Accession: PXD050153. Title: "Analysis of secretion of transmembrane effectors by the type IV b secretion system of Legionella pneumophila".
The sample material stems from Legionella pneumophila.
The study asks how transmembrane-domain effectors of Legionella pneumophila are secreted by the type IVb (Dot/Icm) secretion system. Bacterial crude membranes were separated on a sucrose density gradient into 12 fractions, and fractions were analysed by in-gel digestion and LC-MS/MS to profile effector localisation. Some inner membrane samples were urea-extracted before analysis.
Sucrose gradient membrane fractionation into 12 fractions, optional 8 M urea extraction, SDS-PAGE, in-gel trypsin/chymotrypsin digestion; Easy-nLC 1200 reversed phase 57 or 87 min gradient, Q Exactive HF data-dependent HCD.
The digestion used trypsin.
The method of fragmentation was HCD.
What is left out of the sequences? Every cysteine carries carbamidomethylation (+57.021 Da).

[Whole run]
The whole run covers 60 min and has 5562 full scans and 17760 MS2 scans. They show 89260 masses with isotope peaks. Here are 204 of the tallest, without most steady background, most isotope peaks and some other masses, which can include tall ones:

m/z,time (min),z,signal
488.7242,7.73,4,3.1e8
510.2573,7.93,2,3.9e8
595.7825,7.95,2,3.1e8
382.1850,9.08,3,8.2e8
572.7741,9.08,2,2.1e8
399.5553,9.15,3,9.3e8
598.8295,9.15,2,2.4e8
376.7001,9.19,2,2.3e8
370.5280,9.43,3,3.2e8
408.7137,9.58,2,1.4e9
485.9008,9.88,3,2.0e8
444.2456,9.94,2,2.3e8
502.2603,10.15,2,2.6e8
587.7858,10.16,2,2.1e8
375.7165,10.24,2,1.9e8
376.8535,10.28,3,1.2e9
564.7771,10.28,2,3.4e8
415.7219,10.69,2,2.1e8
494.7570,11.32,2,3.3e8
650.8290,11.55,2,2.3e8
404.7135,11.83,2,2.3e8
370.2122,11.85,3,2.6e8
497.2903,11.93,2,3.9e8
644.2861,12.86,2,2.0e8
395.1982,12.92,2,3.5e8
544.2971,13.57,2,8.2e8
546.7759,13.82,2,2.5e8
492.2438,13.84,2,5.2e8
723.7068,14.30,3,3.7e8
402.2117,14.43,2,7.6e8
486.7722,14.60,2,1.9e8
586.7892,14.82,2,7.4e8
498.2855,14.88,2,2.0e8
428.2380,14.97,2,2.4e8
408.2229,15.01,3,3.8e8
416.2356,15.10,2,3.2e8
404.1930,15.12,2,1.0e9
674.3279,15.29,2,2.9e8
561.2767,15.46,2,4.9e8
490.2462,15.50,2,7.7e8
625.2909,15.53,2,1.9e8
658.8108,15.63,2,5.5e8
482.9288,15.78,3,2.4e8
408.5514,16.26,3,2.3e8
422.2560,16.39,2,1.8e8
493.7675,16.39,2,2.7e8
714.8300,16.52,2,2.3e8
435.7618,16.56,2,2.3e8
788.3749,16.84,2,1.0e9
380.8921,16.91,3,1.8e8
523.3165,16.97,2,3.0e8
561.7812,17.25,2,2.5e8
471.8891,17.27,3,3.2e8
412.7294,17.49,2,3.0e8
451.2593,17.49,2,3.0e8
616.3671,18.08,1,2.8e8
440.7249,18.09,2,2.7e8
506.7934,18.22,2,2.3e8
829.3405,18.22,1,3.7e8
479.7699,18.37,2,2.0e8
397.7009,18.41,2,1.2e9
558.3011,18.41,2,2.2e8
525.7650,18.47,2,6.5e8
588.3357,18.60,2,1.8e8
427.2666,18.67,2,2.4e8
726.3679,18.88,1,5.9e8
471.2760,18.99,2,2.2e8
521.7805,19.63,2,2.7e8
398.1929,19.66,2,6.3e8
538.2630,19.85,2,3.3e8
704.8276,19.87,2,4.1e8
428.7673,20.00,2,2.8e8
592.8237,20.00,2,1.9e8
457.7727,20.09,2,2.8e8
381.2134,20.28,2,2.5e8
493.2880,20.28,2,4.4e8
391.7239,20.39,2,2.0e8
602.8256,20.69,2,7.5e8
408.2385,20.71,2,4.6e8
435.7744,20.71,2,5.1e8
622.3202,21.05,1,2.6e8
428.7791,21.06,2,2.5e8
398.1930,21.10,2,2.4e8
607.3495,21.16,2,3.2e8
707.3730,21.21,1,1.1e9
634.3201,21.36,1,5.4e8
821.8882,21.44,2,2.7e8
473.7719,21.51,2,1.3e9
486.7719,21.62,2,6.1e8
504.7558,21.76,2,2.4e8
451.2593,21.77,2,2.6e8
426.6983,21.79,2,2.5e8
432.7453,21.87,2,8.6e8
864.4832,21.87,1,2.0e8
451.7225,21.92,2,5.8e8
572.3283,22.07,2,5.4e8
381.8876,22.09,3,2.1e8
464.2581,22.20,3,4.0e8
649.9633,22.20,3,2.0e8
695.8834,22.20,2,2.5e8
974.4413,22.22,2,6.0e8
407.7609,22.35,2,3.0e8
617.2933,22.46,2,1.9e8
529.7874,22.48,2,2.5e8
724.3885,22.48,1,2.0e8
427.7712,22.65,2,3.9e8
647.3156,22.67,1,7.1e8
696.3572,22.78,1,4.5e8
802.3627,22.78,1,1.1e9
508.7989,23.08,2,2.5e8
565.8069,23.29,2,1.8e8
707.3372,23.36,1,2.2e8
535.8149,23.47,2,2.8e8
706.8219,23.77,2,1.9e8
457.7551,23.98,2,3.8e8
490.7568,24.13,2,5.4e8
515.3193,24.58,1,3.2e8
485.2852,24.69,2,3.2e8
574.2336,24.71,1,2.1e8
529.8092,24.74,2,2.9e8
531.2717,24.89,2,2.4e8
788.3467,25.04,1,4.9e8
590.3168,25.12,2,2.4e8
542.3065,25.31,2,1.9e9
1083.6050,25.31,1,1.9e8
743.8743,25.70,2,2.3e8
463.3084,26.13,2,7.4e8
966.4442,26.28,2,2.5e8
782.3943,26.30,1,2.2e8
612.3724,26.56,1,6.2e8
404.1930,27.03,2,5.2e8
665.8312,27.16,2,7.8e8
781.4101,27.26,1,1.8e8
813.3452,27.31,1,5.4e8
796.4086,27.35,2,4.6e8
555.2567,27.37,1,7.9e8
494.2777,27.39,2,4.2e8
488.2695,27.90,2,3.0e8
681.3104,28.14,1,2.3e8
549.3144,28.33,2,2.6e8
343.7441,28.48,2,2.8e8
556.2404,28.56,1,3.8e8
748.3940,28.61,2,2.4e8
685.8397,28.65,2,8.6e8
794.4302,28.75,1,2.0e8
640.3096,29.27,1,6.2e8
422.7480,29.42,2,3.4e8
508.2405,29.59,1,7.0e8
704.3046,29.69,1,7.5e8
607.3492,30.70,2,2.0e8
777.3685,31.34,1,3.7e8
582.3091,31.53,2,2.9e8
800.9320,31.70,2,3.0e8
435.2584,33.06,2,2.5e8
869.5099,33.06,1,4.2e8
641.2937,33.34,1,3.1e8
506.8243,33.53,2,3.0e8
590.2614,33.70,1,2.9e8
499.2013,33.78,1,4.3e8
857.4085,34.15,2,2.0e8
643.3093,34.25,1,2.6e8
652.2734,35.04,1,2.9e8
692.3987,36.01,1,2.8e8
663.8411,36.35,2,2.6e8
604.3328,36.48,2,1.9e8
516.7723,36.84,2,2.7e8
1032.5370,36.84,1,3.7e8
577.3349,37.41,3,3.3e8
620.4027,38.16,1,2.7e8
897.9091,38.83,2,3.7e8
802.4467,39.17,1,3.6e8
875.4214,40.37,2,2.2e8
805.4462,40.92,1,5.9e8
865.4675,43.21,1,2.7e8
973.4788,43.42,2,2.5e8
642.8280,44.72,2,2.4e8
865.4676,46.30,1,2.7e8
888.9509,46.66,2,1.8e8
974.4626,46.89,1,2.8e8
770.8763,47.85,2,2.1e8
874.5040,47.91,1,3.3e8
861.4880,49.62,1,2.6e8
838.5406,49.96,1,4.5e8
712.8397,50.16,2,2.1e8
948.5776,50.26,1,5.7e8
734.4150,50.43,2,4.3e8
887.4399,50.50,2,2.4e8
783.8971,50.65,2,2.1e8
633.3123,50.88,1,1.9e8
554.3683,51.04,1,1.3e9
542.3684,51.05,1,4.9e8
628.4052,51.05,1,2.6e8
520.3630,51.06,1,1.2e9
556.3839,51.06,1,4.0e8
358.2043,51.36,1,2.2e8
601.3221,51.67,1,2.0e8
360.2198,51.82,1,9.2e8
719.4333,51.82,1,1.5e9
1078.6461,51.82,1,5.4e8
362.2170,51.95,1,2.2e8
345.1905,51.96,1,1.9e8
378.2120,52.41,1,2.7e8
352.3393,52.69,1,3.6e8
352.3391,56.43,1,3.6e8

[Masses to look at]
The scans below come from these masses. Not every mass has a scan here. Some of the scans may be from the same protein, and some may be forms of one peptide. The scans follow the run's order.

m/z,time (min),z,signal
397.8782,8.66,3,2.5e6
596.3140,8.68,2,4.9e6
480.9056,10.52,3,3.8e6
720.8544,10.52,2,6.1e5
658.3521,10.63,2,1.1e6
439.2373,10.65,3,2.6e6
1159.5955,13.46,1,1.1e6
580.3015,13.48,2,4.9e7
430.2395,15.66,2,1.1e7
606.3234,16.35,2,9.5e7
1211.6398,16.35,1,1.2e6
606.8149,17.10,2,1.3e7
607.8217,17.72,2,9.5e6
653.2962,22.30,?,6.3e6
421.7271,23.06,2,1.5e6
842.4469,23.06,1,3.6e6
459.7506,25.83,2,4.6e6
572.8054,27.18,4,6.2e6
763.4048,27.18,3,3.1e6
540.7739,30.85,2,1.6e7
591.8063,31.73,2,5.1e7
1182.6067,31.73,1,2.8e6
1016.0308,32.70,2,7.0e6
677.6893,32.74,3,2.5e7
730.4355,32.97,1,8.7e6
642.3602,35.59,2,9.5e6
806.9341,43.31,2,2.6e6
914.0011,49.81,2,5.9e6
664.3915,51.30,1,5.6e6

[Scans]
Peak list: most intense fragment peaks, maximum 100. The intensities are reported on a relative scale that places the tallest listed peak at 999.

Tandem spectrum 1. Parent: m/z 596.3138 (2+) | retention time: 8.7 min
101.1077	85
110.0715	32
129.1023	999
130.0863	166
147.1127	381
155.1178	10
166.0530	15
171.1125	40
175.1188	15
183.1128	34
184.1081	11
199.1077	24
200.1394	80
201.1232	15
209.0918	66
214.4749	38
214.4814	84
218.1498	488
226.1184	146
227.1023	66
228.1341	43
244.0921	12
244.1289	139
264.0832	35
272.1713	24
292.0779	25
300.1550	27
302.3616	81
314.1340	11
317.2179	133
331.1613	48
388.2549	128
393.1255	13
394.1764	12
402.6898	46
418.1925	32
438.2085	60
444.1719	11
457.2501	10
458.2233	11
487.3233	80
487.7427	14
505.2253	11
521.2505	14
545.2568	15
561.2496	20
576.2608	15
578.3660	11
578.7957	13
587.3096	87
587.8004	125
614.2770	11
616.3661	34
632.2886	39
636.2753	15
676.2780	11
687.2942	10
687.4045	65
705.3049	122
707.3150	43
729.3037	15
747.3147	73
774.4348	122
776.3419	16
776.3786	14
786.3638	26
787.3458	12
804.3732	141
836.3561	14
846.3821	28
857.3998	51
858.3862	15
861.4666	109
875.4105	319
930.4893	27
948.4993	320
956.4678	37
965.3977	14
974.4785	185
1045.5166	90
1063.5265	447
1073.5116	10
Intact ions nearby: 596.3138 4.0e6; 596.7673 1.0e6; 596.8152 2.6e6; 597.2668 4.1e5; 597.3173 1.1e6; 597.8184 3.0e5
Peptide call: KDSSSAEVAVAK (very high)
Peak identities:
mz,ion
129.1023,y1-H2O+
218.1498,y2+
1063.5265,y11+
147.1127,y1+
948.4993,y10+
875.4105,b9+
974.4785,b10+
130.0863,y1-NH3+
226.1184,b2-H2O+
804.3732,b8+
244.1289,b2+
317.2179,y3+
388.2549,y4+
587.8004,parent-NH3++
774.4348,y8+
705.3049,b7+
861.4666,y9+
1045.5166,b11+
587.3096,parent-H2O++
101.1077,a1+
487.3233,y5+
200.1394,y2-H2O+
227.1023,b2-NH3+
687.4045,y7+
438.2085,b9++
857.3998,b9-H2O+
331.1613,b3+
402.6898,b8++
171.1125,int VA
956.4678,b10-H2O+
616.3661,y6+
418.1925,b4+
300.1550,int AEV
930.4893,y10-H2O+
786.3638,b8-H2O+
858.3862,b9-NH3+
201.1232,y2-NH3+
576.2608,b6+
487.7427,b10++
776.3786,a8+
787.3458,b8-NH3+
394.1764,b8-NH3++
505.2253,b5+
314.1340,b3-NH3+
687.2942,b7-H2O+

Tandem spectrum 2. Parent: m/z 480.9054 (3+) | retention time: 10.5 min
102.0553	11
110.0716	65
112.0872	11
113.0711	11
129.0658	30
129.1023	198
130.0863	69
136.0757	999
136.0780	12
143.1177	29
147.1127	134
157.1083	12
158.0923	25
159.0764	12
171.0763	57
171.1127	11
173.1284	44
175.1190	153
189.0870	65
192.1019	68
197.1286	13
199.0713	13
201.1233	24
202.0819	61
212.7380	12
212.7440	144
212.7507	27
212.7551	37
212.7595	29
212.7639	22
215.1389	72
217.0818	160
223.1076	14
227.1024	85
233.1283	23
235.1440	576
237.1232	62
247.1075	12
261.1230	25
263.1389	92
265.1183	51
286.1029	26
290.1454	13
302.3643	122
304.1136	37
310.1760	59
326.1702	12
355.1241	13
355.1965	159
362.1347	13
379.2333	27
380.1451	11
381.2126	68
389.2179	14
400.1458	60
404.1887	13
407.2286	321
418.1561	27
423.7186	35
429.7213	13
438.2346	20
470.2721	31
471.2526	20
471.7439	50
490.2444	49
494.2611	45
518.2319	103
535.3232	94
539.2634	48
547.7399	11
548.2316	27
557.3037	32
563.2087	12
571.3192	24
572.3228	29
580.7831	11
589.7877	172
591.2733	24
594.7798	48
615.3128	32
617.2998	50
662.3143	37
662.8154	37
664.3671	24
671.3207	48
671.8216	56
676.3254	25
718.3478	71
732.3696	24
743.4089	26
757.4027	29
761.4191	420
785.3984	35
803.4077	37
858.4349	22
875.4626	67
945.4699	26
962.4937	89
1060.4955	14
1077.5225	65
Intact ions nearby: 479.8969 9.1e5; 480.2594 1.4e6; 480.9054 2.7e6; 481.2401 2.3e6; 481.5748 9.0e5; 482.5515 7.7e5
Peptide call: VYTDSNPEKPYK (very high)
Peak identities:
mz,ion
136.0757,immonium Y
235.1440,a2+
761.4191,y6+
407.2286,y3+
129.1023,y1-H2O+
589.7877,y10++
217.0818,int TD
355.1965,int PEK
147.1127,y1+
535.3232,y4+
263.1389,b2+
962.4937,y8+
227.1024,int PE
130.0863,y1-NH3+
381.2126,y6++
875.4626,y7+
1077.5225,y9+
189.0870,int TD-CO
237.1232,int YT-CO
202.0819,int SN
310.1760,y2+
671.8216,y11++ iso1
265.1183,int YT
671.3207,y11++
539.2634,y9++
304.1136,int TDS
662.8154,y11-H2O++ iso1
662.3143,y11-H2O++
615.3128,int PEKPY
418.1561,int TDSN
548.2316,b5-H2O+
743.4089,y6-H2O+
945.4699,y8-NH3+
286.1029,int TDS-H2O
261.1230,int PY
664.3671,y5+
233.1283,int PY-CO
858.4349,y7-NH3+
438.2346,y7++
1060.4955,y9-NH3+
389.2179,y3-H2O+
199.0713,int TD-H2O
362.1347,int YTD-H2O
429.7213,y7-NH3++
247.1075,int YT-H2O
380.1451,int YTD
580.7831,y10-H2O++
102.0553,immonium E

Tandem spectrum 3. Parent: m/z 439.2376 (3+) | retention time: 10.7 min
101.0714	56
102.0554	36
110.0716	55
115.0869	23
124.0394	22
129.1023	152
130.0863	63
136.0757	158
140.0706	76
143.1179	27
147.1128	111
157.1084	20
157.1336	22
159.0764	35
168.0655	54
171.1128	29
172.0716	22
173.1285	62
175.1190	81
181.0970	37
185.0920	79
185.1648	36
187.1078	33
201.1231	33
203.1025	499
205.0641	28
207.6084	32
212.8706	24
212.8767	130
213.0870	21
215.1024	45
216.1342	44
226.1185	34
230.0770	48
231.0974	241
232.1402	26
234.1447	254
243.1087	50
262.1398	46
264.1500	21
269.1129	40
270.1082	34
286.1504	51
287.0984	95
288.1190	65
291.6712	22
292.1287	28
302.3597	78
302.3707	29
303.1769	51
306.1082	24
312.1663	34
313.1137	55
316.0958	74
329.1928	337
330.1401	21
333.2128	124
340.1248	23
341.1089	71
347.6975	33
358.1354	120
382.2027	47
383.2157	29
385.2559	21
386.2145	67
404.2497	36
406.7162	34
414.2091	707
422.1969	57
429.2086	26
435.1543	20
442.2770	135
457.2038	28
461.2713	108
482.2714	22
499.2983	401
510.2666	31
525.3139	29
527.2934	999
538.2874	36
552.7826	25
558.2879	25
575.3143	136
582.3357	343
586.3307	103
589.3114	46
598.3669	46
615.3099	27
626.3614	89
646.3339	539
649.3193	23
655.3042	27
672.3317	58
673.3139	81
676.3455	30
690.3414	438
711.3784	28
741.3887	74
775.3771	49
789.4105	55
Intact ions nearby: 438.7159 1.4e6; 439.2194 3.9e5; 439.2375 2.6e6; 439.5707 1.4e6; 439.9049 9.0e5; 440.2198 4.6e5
Peptide call: REQLVDNGAVSK (very high)
Peak identities:
mz,ion
527.2934,b4+
414.2091,b3+
690.3414,y7+
499.2983,a4+
234.1447,y2+
129.1023,y1-H2O+
575.3143,y6+
333.2128,y3+
358.1354,int DNGA
147.1128,y1+
461.2713,y5+
287.0984,int DNG
626.3614,b5+
673.3139,y7-NH3+
741.3887,b6+
386.2145,a3+
130.0863,y1-NH3+
672.3317,y7-H2O+
101.0714,immonium Q
789.4105,y8+
286.1504,b2+
243.1087,int NGA
598.3669,a5+
216.1342,y2-H2O+
102.0554,immonium E
404.2497,y4+
207.6084,b3++
510.2666,b4-NH3+
558.2879,y6-NH3+
264.1500,b4++

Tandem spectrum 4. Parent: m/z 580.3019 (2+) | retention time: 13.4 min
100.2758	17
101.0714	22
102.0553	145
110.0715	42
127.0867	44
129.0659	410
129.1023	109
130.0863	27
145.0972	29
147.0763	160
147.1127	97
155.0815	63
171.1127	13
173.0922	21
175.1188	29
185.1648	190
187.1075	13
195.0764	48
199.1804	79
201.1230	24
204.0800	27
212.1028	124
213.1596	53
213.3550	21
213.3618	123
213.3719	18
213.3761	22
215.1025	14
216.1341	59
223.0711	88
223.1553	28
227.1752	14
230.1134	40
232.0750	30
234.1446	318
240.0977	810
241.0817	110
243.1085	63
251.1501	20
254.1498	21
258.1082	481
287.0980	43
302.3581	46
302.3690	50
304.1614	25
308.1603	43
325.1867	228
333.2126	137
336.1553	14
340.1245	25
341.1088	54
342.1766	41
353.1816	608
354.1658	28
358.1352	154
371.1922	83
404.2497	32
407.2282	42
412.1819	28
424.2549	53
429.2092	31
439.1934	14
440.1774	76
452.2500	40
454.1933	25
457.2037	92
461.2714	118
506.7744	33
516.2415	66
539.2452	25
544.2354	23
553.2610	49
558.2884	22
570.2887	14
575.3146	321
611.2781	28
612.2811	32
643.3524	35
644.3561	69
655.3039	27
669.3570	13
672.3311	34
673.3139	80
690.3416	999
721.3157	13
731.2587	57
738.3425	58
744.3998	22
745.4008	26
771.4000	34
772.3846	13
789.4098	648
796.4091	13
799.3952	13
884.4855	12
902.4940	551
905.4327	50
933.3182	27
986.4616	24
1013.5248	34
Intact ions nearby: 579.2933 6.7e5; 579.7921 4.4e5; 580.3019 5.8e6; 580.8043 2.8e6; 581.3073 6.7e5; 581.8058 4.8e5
Compared with scan 3, this peptide measures about 156.10 Da lighter. Recurring here: that scan's y1+, y2+, y3+, y4+, y5+, y6+, y7+ and y8+. Shifted by that mass: that scan's b3+ to 258.1082 (b2+ here), b4+ to 371.1922 (b3+ here).
Peptide call: EQLVDNGAVSK (very high)
Peak identities:
mz,ion
690.3416,y7+
240.0977,b2-H2O+
789.4098,y8+
353.1816,b3-H2O+
902.4940,y9+
258.1082,b2+
129.0659,int GA
575.3146,y6+
234.1446,y2+
185.1648,int LV-CO
358.1352,int DNGA
102.0553,a1+
333.2126,y3+
461.2714,y5+
241.0817,b2-NH3+
129.1023,y1-H2O+
147.1127,y1+
371.1922,b3+
673.3139,y7-NH3+
243.1085,int NGA
216.1341,y2-H2O+
738.3425,b7-H2O+
213.1596,int LV
287.0980,int DNG
342.1766,int NGAV
230.1134,a2+
452.2500,b4-H2O+
672.3311,y7-H2O+
1013.5248,y10-NH3+
771.4000,y8-H2O+
506.7744,y10-H2O++
404.2497,y4+
354.1658,b3-NH3+
130.0863,y1-NH3+
558.2884,y6-NH3+
101.0714,immonium Q
215.1025,int VD
187.1075,int VS
772.3846,y8-NH3+
171.1127,int AV
884.4855,y9-H2O+

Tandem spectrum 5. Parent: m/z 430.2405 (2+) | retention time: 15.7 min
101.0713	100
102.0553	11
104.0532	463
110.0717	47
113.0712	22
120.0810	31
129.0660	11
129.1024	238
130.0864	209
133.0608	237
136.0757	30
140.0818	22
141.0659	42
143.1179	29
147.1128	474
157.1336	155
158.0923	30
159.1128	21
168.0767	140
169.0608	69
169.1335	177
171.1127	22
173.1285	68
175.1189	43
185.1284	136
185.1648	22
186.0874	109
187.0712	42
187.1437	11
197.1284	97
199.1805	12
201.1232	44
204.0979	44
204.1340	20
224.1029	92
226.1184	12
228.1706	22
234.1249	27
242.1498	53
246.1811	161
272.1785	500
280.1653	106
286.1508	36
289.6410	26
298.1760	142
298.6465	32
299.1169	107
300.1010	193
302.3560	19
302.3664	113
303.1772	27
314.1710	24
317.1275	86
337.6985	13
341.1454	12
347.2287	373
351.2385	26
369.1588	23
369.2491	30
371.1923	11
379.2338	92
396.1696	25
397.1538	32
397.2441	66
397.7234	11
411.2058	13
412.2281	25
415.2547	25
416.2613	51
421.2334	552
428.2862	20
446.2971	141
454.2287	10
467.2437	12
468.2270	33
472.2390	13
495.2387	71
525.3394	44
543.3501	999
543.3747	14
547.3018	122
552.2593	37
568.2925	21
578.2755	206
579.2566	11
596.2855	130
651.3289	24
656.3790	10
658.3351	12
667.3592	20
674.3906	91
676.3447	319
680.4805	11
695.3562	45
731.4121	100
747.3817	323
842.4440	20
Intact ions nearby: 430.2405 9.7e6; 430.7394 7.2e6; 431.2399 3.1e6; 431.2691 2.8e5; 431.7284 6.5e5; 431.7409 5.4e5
Peptide call: QGMPVTVK (very high)
Peak identities:
mz,ion
543.3501,y5+
421.2334,parent-H2O++
272.1785,y5++
147.1128,y1+
104.0532,immonium M
347.2287,y3+
129.1024,y1-H2O+
130.0864,y1-NH3+
300.1010,b3-NH3+
169.1335,int PV-CO
246.1811,y2+
298.1760,int PVT
446.2971,y4+
168.0767,b2-H2O+
596.2855,b6-H2O+
186.0874,b2+
299.1169,b3-H2O+
280.1653,int PVT-H2O
731.4121,y7+
101.0713,a1+
197.1284,int PV
674.3906,y6+
317.1275,b3+
495.2387,b5-H2O+
169.0608,b2-NH3+
173.1285,int VT-CO
397.2441,int PVTV
695.3562,b7-H2O+
201.1232,int VT
525.3394,y5-H2O+
397.1538,b4-NH3+
158.0923,a2+
396.1696,b4-H2O+
228.1706,y2-H2O+
428.2862,y4-H2O+
337.6985,y6++
656.3790,y6-H2O+

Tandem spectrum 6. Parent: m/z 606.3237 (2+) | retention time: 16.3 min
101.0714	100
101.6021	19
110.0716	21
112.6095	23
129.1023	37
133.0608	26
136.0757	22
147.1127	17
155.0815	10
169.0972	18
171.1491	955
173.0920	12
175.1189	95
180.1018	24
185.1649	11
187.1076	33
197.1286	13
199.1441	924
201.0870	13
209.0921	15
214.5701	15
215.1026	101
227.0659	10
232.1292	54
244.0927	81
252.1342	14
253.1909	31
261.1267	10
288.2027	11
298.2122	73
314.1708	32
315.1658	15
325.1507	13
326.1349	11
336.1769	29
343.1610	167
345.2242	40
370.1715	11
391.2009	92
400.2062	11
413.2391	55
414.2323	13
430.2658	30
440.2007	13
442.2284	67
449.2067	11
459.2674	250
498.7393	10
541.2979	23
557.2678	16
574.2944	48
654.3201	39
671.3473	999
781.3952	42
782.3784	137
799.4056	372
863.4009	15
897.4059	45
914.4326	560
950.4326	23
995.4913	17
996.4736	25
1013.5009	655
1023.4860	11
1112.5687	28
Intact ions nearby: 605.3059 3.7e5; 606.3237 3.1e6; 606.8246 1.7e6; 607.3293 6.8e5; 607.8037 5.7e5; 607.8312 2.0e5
Peptide call: VVVDQPDNGLR (very high)
Peak identities:
mz,ion
671.3473,y6+
171.1491,a2+
199.1441,b2+
1013.5009,y9+
914.4326,y8+
799.4056,y7+
459.2674,y4+
343.1610,int VDQ
782.3784,y7-NH3+
215.1026,int VD
101.0714,immonium Q
175.1189,y1+
391.2009,y7-H2O++
244.0927,int DQ
298.2122,b3+
442.2284,int VVDQ
413.2391,b4+
574.2944,y5+
897.4059,y8-NH3+
781.3952,y7-H2O+
345.2242,y3+
654.3201,y6-NH3+
187.1076,int VD-CO
314.1708,int VVD
336.1769,y6++
1112.5687,y10+
996.4736,y9-NH3+
541.2979,b5+
995.4913,y9-H2O+
557.2678,y5-NH3+
288.2027,y2+
400.2062,y7++
449.2067,y8-NH3++
498.7393,y9-NH3++

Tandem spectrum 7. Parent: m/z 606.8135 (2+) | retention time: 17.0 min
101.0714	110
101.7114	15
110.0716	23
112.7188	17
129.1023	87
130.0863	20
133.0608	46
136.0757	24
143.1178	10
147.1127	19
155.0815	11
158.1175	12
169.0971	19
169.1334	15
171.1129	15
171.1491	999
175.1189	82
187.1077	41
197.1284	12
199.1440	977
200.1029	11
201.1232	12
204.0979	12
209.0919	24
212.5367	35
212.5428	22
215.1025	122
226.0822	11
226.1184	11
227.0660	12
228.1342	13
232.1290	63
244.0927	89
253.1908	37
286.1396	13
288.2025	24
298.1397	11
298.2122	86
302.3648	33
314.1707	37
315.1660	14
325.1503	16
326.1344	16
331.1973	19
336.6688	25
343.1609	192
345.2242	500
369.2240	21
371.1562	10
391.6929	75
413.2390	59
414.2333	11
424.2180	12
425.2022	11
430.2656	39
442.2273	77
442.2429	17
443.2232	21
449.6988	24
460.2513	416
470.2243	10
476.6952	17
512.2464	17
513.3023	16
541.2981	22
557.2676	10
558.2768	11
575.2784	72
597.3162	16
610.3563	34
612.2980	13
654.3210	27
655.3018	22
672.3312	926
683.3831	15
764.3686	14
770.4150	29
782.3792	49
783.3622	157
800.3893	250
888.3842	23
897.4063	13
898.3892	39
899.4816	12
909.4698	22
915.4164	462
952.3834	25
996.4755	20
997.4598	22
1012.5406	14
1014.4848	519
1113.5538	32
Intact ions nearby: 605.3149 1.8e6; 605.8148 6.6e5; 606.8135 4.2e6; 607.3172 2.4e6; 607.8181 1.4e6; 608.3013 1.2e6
Relative to scan 6, the neutral mass is about 0.98 Da heavier. Shared peaks include scan 6's b2+, b3+, b4+, b5+, y1+, y2+ and y3+. Moved by the same mass, divided by the ion's charge: scan 6's y4+ to 460.2513, y5+ to 575.2784, y6+ to 672.3312, y6++ to 336.6688, y7+ to 800.3893.
Peptide call: VVVDQPDN(deam)GLR (very high)
Peak identities:
mz,ion
171.1491,a2+
199.1440,b2+
672.3312,y6+
1014.4848,y9+
345.2242,y3+
915.4164,y8+
460.2513,y4+
800.3893,y7+
343.1609,int VDQ
783.3622,y7-NH3+
215.1025,int VD
101.0714,immonium Q
244.0927,int DQ
298.2122,b3+
175.1189,y1+
442.2273,int VVDQ
391.6929,y7-H2O++
575.2784,y5+
413.2390,b4+
782.3792,y7-H2O+
187.1077,int VD-CO
898.3892,y8-NH3+
314.1707,int VVD
1113.5538,y10+
654.3210,y6-H2O+
336.6688,y6++
449.6988,y8-NH3++
288.2025,y2+
997.4598,y9-NH3+
541.2981,b5+
655.3018,y6-NH3+
443.2232,y4-NH3+
996.4755,y9-H2O+
442.2429,y4-H2O+
513.3023,a5+
171.1129,int GL
286.1396,int N(deam)GL
897.4063,y8-H2O+
226.1184,int QP
143.1178,int GL-CO
557.2676,y5-H2O+

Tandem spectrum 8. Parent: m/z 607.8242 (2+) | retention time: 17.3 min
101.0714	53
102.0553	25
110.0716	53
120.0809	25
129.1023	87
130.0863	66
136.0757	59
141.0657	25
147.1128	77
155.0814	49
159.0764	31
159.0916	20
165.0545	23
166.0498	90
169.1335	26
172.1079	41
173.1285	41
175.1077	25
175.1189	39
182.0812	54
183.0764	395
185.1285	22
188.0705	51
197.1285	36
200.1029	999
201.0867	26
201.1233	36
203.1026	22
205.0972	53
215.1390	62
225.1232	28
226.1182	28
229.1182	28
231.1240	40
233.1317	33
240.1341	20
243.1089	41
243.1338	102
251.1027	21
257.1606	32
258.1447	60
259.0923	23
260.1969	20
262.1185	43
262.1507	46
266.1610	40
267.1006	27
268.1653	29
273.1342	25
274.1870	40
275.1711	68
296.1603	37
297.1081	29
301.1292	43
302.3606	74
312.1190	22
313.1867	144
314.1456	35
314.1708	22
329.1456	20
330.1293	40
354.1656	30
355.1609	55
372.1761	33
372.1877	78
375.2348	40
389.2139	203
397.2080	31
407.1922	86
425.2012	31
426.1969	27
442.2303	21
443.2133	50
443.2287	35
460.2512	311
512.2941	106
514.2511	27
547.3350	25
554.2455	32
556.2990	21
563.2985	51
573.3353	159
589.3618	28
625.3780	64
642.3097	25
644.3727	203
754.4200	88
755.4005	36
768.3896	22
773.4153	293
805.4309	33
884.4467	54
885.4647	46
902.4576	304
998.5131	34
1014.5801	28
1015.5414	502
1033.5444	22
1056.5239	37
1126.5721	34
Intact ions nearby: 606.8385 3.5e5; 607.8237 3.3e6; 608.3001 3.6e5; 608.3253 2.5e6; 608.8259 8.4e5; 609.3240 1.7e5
Peptide call: AQLEQ(deam)AIANQK (very high)
Peak identities:
mz,ion
200.1029,b2+
1015.5414,y9+
183.0764,b2-NH3+
460.2512,y4+
902.4576,y8+
773.4153,y7+
644.3727,y6+
389.2139,y3+
573.3353,y5+
313.1867,b3+
243.1338,int LE
129.1023,y1-H2O+
372.1877,y3-NH3+
147.1128,y1+
275.1711,y2+
130.0863,y1-NH3+
215.1390,int LE-CO
258.1447,y2-NH3+
884.4467,y8-H2O+
101.0714,immonium Q
563.2985,y10-H2O++
443.2133,int LEQ(deam)A
243.1089,int NQ
172.1079,a2+
330.1293,int EQ(deam)A
296.1603,b3-NH3+
755.4005,b7+
314.1456,int ANQ
443.2287,y4-NH3+
998.5131,y9-NH3+
1126.5721,y10-NH3+
372.1761,int LEQ(deam)
257.1606,y2-H2O+
554.2455,b5-NH3+
425.2012,b4-NH3+
354.1656,int LEQ(deam)-H2O
225.1232,int LE-H2O
201.0867,int Q(deam)A
642.3097,b6+
102.0553,immonium E
259.0923,int EQ(deam)
185.1285,int AI
314.1708,int Q(deam)AI
312.1190,int EQ(deam)A-H2O
442.2303,b4+

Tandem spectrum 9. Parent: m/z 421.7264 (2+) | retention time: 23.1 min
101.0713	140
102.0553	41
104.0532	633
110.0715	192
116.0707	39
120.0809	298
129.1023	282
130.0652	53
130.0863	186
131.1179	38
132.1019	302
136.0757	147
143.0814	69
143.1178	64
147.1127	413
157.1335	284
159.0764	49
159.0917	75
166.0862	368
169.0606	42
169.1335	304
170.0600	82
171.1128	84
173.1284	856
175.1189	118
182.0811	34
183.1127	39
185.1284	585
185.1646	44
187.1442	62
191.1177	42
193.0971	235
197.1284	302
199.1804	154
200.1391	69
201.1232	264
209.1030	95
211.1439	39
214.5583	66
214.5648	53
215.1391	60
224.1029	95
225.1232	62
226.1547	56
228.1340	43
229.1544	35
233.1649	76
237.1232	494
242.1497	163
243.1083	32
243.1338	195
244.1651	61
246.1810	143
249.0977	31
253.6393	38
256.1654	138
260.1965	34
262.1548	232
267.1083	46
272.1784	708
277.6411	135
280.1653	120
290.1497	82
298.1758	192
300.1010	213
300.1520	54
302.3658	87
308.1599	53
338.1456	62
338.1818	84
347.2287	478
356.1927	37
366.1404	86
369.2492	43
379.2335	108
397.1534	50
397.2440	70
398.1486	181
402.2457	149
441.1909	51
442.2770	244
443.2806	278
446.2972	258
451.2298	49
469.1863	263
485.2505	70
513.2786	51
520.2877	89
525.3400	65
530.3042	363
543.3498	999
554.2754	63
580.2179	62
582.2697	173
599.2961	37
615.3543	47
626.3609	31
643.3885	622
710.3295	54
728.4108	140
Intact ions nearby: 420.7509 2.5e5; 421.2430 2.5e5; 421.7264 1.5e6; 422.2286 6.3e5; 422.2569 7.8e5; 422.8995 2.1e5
Relative to scan 5, the neutral mass is about 17.03 Da lighter. Shared peaks include that scan's y1+, y2+, y3+, y4+, y5+ and y5++. Moved by the same mass: scan 5's b2+ to 169.0606, b3+ to 300.1010.
Peptide call: (pyro)-QGMPVTVK (very high)
Peak identities:
mz,ion
543.3498,y5+
272.1784,y5++
104.0532,immonium M
347.2287,y3+
147.1127,y1+
129.1023,y1-H2O+
446.2972,y4+
300.1010,b3+
298.1758,int PVT
130.0863,y1-NH3+
246.1810,y2+
101.0713,immonium Q
280.1653,int PVT-H2O
397.2440,int PVTV
525.3400,y5-H2O+
215.1391,y4-NH3++
397.1534,b4+
169.0606,b2+
229.1544,y2-NH3+

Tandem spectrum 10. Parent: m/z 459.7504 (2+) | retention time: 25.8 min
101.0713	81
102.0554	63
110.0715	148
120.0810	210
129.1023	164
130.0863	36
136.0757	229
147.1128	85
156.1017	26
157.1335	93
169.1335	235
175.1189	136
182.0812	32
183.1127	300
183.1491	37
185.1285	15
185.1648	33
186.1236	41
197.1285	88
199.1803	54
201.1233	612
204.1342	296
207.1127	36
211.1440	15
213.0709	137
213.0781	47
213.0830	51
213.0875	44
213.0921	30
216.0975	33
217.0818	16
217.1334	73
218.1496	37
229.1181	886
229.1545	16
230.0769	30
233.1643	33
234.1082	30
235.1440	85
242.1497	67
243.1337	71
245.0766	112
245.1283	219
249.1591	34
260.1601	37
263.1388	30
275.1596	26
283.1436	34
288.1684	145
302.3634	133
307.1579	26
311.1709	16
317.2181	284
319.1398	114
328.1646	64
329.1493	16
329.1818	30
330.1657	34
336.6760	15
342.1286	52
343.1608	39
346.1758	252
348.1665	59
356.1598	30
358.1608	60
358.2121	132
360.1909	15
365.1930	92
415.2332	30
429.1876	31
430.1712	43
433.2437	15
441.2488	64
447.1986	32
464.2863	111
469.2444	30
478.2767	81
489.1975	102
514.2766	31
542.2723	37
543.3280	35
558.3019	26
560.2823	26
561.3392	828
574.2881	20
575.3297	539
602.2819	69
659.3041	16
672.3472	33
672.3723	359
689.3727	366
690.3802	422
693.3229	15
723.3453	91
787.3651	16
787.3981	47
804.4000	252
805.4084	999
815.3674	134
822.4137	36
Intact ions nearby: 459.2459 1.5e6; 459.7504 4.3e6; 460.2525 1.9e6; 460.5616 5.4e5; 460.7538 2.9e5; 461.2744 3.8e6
Peptide call: IDEPFLGK (very high)
Peak identities:
mz,ion
805.4084,y7+
229.1181,b2+
561.3392,y5+
201.1233,a2+
690.3802,y6+
672.3723,y6-H2O+
204.1342,y2+
317.2181,y3+
245.1283,int PF
120.0810,immonium F
129.1023,y1-H2O+
358.2121,int PFL
245.0766,int DE
464.2863,y4+
489.1975,int DEPF
147.1128,y1+
217.1334,int PF-CO
602.2819,b5+
102.0554,immonium E
358.1608,b3+
342.1286,int DEP
787.3981,y7-H2O+
186.1236,y2-H2O+
130.0863,y1-NH3+
330.1657,a3+
415.2332,int PFLG
574.2881,a5+
217.0818,int DE-CO

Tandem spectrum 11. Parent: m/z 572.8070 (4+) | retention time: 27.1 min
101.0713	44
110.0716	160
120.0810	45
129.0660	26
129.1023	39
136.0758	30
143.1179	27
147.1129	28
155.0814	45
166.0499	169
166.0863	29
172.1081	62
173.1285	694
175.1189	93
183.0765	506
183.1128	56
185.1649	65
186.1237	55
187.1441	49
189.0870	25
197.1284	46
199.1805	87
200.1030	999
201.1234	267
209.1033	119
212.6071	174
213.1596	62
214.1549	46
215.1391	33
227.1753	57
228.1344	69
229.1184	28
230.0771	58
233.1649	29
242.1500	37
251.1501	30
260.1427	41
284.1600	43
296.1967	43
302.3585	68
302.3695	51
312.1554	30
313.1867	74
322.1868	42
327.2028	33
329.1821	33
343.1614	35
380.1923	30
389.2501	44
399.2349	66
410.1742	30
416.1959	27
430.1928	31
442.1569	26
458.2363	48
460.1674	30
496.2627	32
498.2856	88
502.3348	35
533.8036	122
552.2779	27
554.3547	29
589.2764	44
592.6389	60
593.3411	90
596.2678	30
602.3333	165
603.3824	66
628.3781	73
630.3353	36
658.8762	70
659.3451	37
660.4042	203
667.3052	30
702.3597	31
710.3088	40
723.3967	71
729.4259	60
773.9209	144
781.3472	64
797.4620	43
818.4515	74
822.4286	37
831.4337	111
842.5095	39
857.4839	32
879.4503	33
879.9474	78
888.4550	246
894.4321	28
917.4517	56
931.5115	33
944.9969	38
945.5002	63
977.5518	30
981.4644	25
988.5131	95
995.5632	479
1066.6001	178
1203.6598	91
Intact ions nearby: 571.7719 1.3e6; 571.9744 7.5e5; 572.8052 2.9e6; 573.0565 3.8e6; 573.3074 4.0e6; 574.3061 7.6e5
Peptide call: AQISLNDTEIHAPTHGTILTR (very high)
Peak identities:
mz,ion
200.1030,b2+
173.1285,int IS-CO
183.0765,b2-NH3+
995.5632,y9+
201.1234,int IS
888.4550,y16++
660.4042,y6+
1066.6001,y10+
602.3333,y11++
110.0716,immonium H
773.9209,y14++
533.8036,y10++
209.1033,int HA
831.4337,y15++
988.5131,y18++
175.1189,y1+
1203.6598,y11+
498.2856,y9++
199.1805,int IL-CO
879.9474,y16-NH3++
313.1867,b3+
723.3967,y13++
658.8762,y12++
228.1344,int LN
399.2349,y7++
603.3824,y5+
945.5002,y17++ iso1
172.1081,a2+
592.6389,y16+++
230.0771,int ND
227.1753,int IL
183.1128,int IS-H2O
186.1237,y3-H2O++
187.1441,int TI-CO
214.1549,int QI-CO
197.1284,int TI-H2O
101.0713,immonium Q
389.2501,y3+
797.4620,y7+
322.1868,int IHA
944.9969,y17++
822.4286,y15-H2O++
242.1500,int QI
659.3451,y18+++
630.3353,y17+++
502.3348,y4+
343.1614,int LND
329.1821,int QIS
879.4503,y16-H2O++
215.1391,int TI
430.1928,int SLND
380.1923,int EIH
977.5518,y9-H2O+
460.1674,int NDTE
251.1501,int IH

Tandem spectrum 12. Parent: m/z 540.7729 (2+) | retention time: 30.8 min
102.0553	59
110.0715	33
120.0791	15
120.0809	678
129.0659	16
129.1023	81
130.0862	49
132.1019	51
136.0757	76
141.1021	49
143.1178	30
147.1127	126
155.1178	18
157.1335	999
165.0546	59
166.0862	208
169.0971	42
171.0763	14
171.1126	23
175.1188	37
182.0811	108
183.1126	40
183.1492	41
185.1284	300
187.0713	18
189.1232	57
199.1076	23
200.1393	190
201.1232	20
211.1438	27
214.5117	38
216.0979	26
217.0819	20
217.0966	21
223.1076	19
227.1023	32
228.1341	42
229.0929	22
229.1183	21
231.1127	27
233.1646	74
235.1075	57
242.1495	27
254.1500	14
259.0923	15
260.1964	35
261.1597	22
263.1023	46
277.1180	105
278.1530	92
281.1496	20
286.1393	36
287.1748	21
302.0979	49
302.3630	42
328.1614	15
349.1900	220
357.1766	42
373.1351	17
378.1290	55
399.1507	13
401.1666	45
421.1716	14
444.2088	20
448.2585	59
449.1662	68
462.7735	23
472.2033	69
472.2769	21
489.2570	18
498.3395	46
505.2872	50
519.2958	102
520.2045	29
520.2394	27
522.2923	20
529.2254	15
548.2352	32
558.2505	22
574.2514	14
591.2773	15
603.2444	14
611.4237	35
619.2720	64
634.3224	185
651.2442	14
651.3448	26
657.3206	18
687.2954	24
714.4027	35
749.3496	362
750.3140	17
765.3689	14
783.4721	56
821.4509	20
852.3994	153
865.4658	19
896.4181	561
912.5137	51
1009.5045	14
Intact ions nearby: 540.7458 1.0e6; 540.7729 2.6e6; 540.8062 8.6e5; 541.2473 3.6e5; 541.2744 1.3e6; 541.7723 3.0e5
Peptide call: ALFDDAVAMK (very high)
Peak identities:
mz,ion
157.1335,a2+
120.0809,immonium F
896.4181,y8+
749.3496,y7+
185.1284,b2+
349.1900,y3+
634.3224,y6+
147.1127,y1+
519.2958,y5+
278.1530,y2+
129.1023,y1-H2O+
233.1646,int LF-CO
449.1662,int FDDA
448.2585,y4+
235.1075,int FD-CO
378.1290,int FDD
302.0979,int DDA
130.0862,y1-NH3+
263.1023,int FD
401.1666,int DDAV
357.1766,int DAVA
286.1393,int DAV
143.1178,int AV-CO
242.1495,int AVA
171.1126,int AV
261.1597,int LF
187.0713,int DA
1009.5045,y9+

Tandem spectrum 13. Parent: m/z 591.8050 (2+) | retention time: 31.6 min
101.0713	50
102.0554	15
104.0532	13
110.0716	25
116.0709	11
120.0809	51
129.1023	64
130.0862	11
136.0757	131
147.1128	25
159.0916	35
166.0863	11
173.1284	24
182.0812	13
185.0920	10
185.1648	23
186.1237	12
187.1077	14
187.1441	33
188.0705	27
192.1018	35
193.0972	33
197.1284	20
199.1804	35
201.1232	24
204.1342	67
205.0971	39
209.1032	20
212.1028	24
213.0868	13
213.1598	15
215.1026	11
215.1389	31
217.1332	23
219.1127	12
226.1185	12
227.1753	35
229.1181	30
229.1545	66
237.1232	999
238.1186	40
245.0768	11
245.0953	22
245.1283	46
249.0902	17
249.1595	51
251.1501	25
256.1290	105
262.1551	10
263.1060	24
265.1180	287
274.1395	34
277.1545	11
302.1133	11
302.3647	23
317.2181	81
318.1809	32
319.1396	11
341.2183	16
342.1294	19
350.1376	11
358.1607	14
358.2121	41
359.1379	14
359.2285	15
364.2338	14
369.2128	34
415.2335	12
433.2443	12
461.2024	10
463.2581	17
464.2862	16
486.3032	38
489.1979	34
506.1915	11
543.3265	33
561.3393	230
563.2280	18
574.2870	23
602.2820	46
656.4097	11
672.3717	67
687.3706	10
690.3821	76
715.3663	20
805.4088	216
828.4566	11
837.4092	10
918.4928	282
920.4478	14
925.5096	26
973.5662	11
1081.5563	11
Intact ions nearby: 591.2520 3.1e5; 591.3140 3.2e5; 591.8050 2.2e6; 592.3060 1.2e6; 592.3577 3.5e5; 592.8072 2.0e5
Against scan 10, the neutral mass is about 264.11 Da heavier. The peaks in common include that scan's y1+, y2+, y3+, y4+, y5+, y6+ and y7+.
Peptide call: TYIDEPFLGK (very high)
Peak identities:
mz,ion
237.1232,a2+
265.1180,b2+
918.4928,y8+
561.3393,y5+
805.4088,y7+
136.0757,immonium Y
317.2181,y3+
690.3821,y6+
204.1342,y2+
672.3717,y6-H2O+
129.1023,y1-H2O+
249.1595,int YI-CO
120.0809,immonium F
245.1283,int PF
358.2121,int PFL
489.1979,int DEPF
318.1809,int FLG
229.1181,int ID
147.1128,y1+
201.1232,int ID-CO
217.1332,int PF-CO
342.1294,int DEP
464.2862,y4+
102.0554,immonium E
358.1607,int IDE
187.1077,y2-NH3+
186.1237,y2-H2O+
415.2335,int PFLG
277.1545,int YI
1081.5563,y9+
130.0862,y1-NH3+
245.0768,int DE

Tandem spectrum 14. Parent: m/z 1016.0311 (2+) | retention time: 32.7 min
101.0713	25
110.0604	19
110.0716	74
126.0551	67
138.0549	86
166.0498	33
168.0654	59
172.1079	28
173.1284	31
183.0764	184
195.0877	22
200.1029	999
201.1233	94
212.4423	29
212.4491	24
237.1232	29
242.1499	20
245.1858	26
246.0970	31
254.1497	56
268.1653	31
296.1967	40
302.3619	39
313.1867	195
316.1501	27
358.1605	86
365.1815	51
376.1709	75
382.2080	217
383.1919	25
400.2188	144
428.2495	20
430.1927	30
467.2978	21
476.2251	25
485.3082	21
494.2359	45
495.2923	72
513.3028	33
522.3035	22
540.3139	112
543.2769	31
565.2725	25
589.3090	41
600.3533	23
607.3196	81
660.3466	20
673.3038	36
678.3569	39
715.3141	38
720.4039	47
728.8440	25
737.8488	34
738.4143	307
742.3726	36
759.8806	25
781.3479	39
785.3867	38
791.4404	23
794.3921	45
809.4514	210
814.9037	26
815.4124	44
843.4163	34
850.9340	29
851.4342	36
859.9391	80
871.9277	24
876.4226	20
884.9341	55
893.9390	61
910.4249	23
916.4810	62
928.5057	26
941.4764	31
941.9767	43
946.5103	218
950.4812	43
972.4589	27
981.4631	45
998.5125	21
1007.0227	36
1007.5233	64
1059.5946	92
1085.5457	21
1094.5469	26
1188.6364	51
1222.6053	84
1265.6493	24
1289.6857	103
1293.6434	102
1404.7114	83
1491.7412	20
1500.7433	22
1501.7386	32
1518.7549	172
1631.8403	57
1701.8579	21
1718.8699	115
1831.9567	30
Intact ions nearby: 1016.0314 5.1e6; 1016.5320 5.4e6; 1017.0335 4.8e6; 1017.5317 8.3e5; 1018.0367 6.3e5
Against scan 11, the neutral mass is about 257.15 Da lighter. The peaks in common include scan 11's b2+ and b3+. Shifted by that mass: scan 11's y4+ to 245.1858 (y2+ here), y7+ to 540.3139 (y5+ here), y9+ to 738.4143 (y7+ here), y10+ to 809.4514 (y8+ here), y11+ to 946.5103 (y9+ here).
Peptide call: AQISLNDTEIHAPTHGTIL (very high)
Peak identities:
mz,ion
200.1029,b2+
738.4143,y7+
946.5103,y9+
382.2080,b4-H2O+
809.4514,y8+
313.1867,b3+
183.0764,b2-NH3+
1518.7549,y14+
400.2188,b4+
1718.8699,y16+
540.3139,y5+
1289.6857,y12+
1293.6434,b12+
201.1233,int IS
1059.5946,y10+
1222.6053,b11+
1404.7114,y13+
607.3196,int PTHGTI
859.9391,y16++
110.0716,immonium H
495.2923,b5-H2O+
1007.5233,parent-NH3++
916.4810,y17++
893.9390,b17++
1631.8403,y15+
884.9341,b17-H2O++
1188.6364,y11+
720.4039,y7-H2O+
494.2359,int PTHGT
815.4124,b15++ iso1
941.9767,b18-NH3++
950.4812,b18++
1007.0227,parent-H2O++
851.4342,y16-H2O++ iso1
742.3726,b7+
843.4163,b8+
513.3028,b5+
1501.7386,y14-NH3+
173.1284,int IS-CO
941.4764,b18-H2O++
430.1927,int SLND
1831.9567,y17+
850.9340,y16-H2O++
172.1079,a2+
972.4589,b9+
928.5057,y9-H2O+
814.9037,b15++
245.1858,y2+
759.8806,y14++
101.0713,immonium Q
383.1919,b4-NH3+
1265.6493,a12+
791.4404,y8-H2O+
522.3035,y5-H2O+
195.0877,int HG
1500.7433,y14-H2O+
485.3082,a5+
1701.8579,y16-NH3+
1085.5457,b10+
428.2495,int ISLN
242.1499,int QI
1491.7412,b14+

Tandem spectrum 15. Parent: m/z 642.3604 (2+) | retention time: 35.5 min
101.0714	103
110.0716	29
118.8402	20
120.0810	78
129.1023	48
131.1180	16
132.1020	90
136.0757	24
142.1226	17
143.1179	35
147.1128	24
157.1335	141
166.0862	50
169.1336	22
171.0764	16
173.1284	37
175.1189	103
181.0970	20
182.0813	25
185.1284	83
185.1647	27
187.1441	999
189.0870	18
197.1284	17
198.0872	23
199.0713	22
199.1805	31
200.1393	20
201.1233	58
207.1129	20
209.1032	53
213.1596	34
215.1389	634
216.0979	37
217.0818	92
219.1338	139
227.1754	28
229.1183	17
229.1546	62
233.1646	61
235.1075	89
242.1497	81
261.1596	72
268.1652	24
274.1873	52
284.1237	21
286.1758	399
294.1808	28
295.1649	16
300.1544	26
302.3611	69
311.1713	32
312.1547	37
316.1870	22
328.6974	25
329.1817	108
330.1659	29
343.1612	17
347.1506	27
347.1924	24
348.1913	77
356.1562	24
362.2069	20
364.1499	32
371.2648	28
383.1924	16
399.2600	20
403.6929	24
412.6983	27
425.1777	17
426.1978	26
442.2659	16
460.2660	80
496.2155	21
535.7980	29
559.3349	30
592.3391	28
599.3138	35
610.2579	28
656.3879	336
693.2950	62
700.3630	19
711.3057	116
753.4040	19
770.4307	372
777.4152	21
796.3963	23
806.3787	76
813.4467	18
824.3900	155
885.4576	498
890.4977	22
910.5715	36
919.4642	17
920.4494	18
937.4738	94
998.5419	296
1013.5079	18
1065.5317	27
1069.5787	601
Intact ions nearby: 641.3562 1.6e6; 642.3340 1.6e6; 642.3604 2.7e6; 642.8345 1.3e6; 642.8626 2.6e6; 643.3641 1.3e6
Peptide call: TLAIDNPVWVR (very high)
Peak identities:
mz,ion
187.1441,a2+
215.1389,b2+
1069.5787,y9+
885.4576,y7+
286.1758,b3+
770.4307,y6+
656.3879,y5+
998.5419,y8+
157.1335,int LA-CO
175.1189,y1+
185.1284,int LA
460.2660,y3+
201.1233,int ID-CO
274.1873,y2+
311.1713,int NPV
559.3349,y4+
371.2648,a4+
300.1544,int AID
426.1978,int DNPV
328.6974,y5++
268.1652,b3-H2O+
399.2600,b4+
753.4040,y6-NH3+
229.1183,int ID
343.1612,int IDN
197.1284,b2-H2O+

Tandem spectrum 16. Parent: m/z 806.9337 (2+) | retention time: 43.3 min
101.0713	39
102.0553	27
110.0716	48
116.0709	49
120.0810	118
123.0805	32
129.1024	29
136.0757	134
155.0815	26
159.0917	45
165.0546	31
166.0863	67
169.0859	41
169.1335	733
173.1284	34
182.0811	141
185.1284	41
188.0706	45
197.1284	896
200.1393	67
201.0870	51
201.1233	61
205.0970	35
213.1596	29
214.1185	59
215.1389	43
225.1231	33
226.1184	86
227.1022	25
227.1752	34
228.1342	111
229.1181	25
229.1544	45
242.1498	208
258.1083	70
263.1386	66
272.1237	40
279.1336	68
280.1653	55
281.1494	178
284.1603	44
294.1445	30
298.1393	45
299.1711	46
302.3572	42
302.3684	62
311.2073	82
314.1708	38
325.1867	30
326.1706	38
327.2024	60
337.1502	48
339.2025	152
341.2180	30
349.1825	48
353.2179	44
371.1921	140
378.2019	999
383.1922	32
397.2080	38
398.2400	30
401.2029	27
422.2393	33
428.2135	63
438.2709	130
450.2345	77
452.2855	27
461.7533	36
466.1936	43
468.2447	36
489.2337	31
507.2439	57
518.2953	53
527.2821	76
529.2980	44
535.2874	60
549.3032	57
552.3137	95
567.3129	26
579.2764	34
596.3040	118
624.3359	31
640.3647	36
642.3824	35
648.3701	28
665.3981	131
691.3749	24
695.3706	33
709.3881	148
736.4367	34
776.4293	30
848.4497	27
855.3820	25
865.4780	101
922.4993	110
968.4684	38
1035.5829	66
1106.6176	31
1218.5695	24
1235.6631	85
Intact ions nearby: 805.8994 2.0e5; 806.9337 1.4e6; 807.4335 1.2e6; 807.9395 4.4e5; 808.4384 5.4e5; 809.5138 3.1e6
Peptide call: IQEPGAIVNIAEPVY (very high)
Peak identities:
mz,ion
378.2019,y3+
242.1498,b2+
281.1494,y2+
339.2025,int PGAI
709.3881,b7+
182.0811,y1+
371.1921,b3+
136.0757,immonium Y
438.2709,int PGAIV
596.3040,b6+
922.4993,b9+
552.3137,int PGAIVN
226.1184,int PGA
1235.6631,b12+
450.2345,b4-H2O+
263.1386,y2-H2O+
1035.5829,b10+
428.2135,int NIAE
327.2024,int IVN
507.2439,y4+
299.1711,int NIA
298.1393,int AEP
101.0713,immonium Q
326.1706,int EPV
314.1708,int IAE
397.2080,int AEPV
468.2447,b4+
579.2764,b6-NH3+
225.1231,b2-NH3+
489.2337,y4-H2O+
1106.6176,b11+
341.2180,int GAIV
398.2400,int AIVN
102.0553,immonium E

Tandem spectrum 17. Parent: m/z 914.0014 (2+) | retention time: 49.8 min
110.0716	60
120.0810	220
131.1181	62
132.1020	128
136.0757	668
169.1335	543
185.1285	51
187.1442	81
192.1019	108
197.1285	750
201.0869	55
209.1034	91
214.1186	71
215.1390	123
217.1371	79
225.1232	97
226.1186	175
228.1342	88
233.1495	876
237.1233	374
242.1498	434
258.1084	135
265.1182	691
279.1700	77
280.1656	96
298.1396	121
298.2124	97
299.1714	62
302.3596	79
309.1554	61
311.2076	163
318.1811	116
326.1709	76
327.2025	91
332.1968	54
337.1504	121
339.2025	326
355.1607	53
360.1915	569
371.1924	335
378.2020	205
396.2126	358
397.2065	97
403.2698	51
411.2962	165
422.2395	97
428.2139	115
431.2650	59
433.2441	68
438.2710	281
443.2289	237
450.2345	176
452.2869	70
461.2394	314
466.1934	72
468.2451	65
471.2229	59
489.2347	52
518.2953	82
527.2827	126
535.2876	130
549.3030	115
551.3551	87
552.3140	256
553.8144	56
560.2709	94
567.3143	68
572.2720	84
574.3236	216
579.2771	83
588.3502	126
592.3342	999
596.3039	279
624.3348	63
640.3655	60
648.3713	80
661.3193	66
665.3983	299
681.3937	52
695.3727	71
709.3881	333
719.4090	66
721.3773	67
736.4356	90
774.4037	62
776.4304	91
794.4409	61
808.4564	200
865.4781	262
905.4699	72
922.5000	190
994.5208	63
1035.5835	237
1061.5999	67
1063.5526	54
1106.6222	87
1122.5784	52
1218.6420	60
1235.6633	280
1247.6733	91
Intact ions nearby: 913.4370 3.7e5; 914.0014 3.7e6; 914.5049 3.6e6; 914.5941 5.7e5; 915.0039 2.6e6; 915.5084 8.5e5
Compared with scan 16, the neutral mass is about 214.14 Da heavier. Recurring here: scan 16's b3+, b4+, b6+, b7+, b9+, b10+, b11+ and b12+. Shifted by that mass: scan 16's y1+ to 396.2126 (y3+ here), y3+ to 592.3342 (y5+ here), y4+ to 721.3773 (y6+ here).
Peptide call: IQEPGAIVNIAEPVYTL (very high)
Peak identities:
mz,ion
592.3342,y5+
233.1495,y2+
136.0757,immonium Y
360.1915,int PVY
242.1498,b2+
396.2126,y3+
371.1924,b3+
709.3881,b7+
339.2025,int PGAI
461.2394,int PVYT
438.2710,int PGAIV
1235.6633,b12+
596.3039,b6+
552.3140,int PGAIVN
1035.5835,b10+
574.3236,y5-H2O+
378.2020,y3-H2O+
808.4564,b8+
922.5000,b9+
450.2345,b4-H2O+
226.1186,int PGA
132.1020,y1+
215.1390,y2-H2O+
337.1504,int QEP-H2O
298.1396,int AEP
428.2139,int NIAE
397.2065,int AEPV
225.1232,b2-NH3+
327.2025,int IVN
1106.6222,b11+
579.2771,b6-NH3+
326.1709,int EPV
721.3773,y6+
468.2451,b4+
774.4037,y7-H2O+
299.1714,int NIA
1218.6420,b12-NH3+
355.1607,int QEP
489.2347,int EPVY
681.3937,a7+

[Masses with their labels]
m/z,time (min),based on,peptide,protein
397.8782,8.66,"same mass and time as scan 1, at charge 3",KDSSSAEVAVAK,HlyD family secretion protein (Q5ZXS3)
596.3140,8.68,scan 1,KDSSSAEVAVAK,HlyD family secretion protein (Q5ZXS3)
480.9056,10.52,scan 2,VYTDSNPEKPYK,HlyD family secretion protein (Q5ZXS3)
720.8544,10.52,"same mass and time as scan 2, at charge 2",VYTDSNPEKPYK,HlyD family secretion protein (Q5ZXS3)
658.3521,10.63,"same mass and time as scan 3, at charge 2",REQLVDNGAVSK,HlyD family secretion protein (Q5ZXS3)
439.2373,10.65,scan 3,REQLVDNGAVSK,HlyD family secretion protein (Q5ZXS3)
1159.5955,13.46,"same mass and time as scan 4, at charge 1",EQLVDNGAVSK,HlyD family secretion protein (Q5ZXS3)
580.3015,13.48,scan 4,EQLVDNGAVSK,HlyD family secretion protein (Q5ZXS3)
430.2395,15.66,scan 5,QGMPVTVK,HlyD family secretion protein (Q5ZXS3)
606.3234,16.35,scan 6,VVVDQPDNGLR,HlyD family secretion protein (Q5ZXS3)
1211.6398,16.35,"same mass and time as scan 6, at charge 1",VVVDQPDNGLR,HlyD family secretion protein (Q5ZXS3)
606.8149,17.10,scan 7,VVVDQPDN(deam)GLR,HlyD family secretion protein (Q5ZXS3)
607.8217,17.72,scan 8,AQLEQ(deam)AIANQK,HlyD family secretion protein (Q5ZXS3)
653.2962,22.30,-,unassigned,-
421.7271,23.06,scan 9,(pyro)-QGMPVTVK,HlyD family secretion protein (Q5ZXS3)
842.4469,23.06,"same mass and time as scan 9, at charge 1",(pyro)-QGMPVTVK,HlyD family secretion protein (Q5ZXS3)
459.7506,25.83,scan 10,IDEPFLGK,HlyD family secretion protein (Q5ZXS3)
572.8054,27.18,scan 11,AQISLNDTEIHAPTHGTILTR,HlyD family secretion protein (Q5ZXS3)
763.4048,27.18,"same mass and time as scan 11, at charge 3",AQISLNDTEIHAPTHGTILTR,HlyD family secretion protein (Q5ZXS3)
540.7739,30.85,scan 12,ALFDDAVAMK,HlyD family secretion protein (Q5ZXS3)
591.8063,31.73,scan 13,TYIDEPFLGK,HlyD family secretion protein (Q5ZXS3)
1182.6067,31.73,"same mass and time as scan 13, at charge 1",TYIDEPFLGK,HlyD family secretion protein (Q5ZXS3)
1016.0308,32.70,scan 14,AQISLNDTEIHAPTHGTIL,HlyD family secretion protein (Q5ZXS3)
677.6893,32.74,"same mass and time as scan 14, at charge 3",AQISLNDTEIHAPTHGTIL,HlyD family secretion protein (Q5ZXS3)
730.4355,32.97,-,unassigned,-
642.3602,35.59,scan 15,TLAIDNPVWVR,HlyD family secretion protein (Q5ZXS3)
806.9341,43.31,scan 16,IQEPGAIVNIAEPVY,HlyD family secretion protein (Q5ZXS3)
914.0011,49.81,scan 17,IQEPGAIVNIAEPVYTL,HlyD family secretion protein (Q5ZXS3)
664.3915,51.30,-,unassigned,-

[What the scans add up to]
- Scans 1, 2, 3, 4, 5, 6, 7, 8, 9, 10, 11, 12, 13, 14, 15, 16 and 17: 15 peptides of HlyD family secretion protein (lpg0658, Q5ZXS3). These scans cover residues 95-105, 114-146, 152-208, 217-228 and 260-278 of its 285 residues.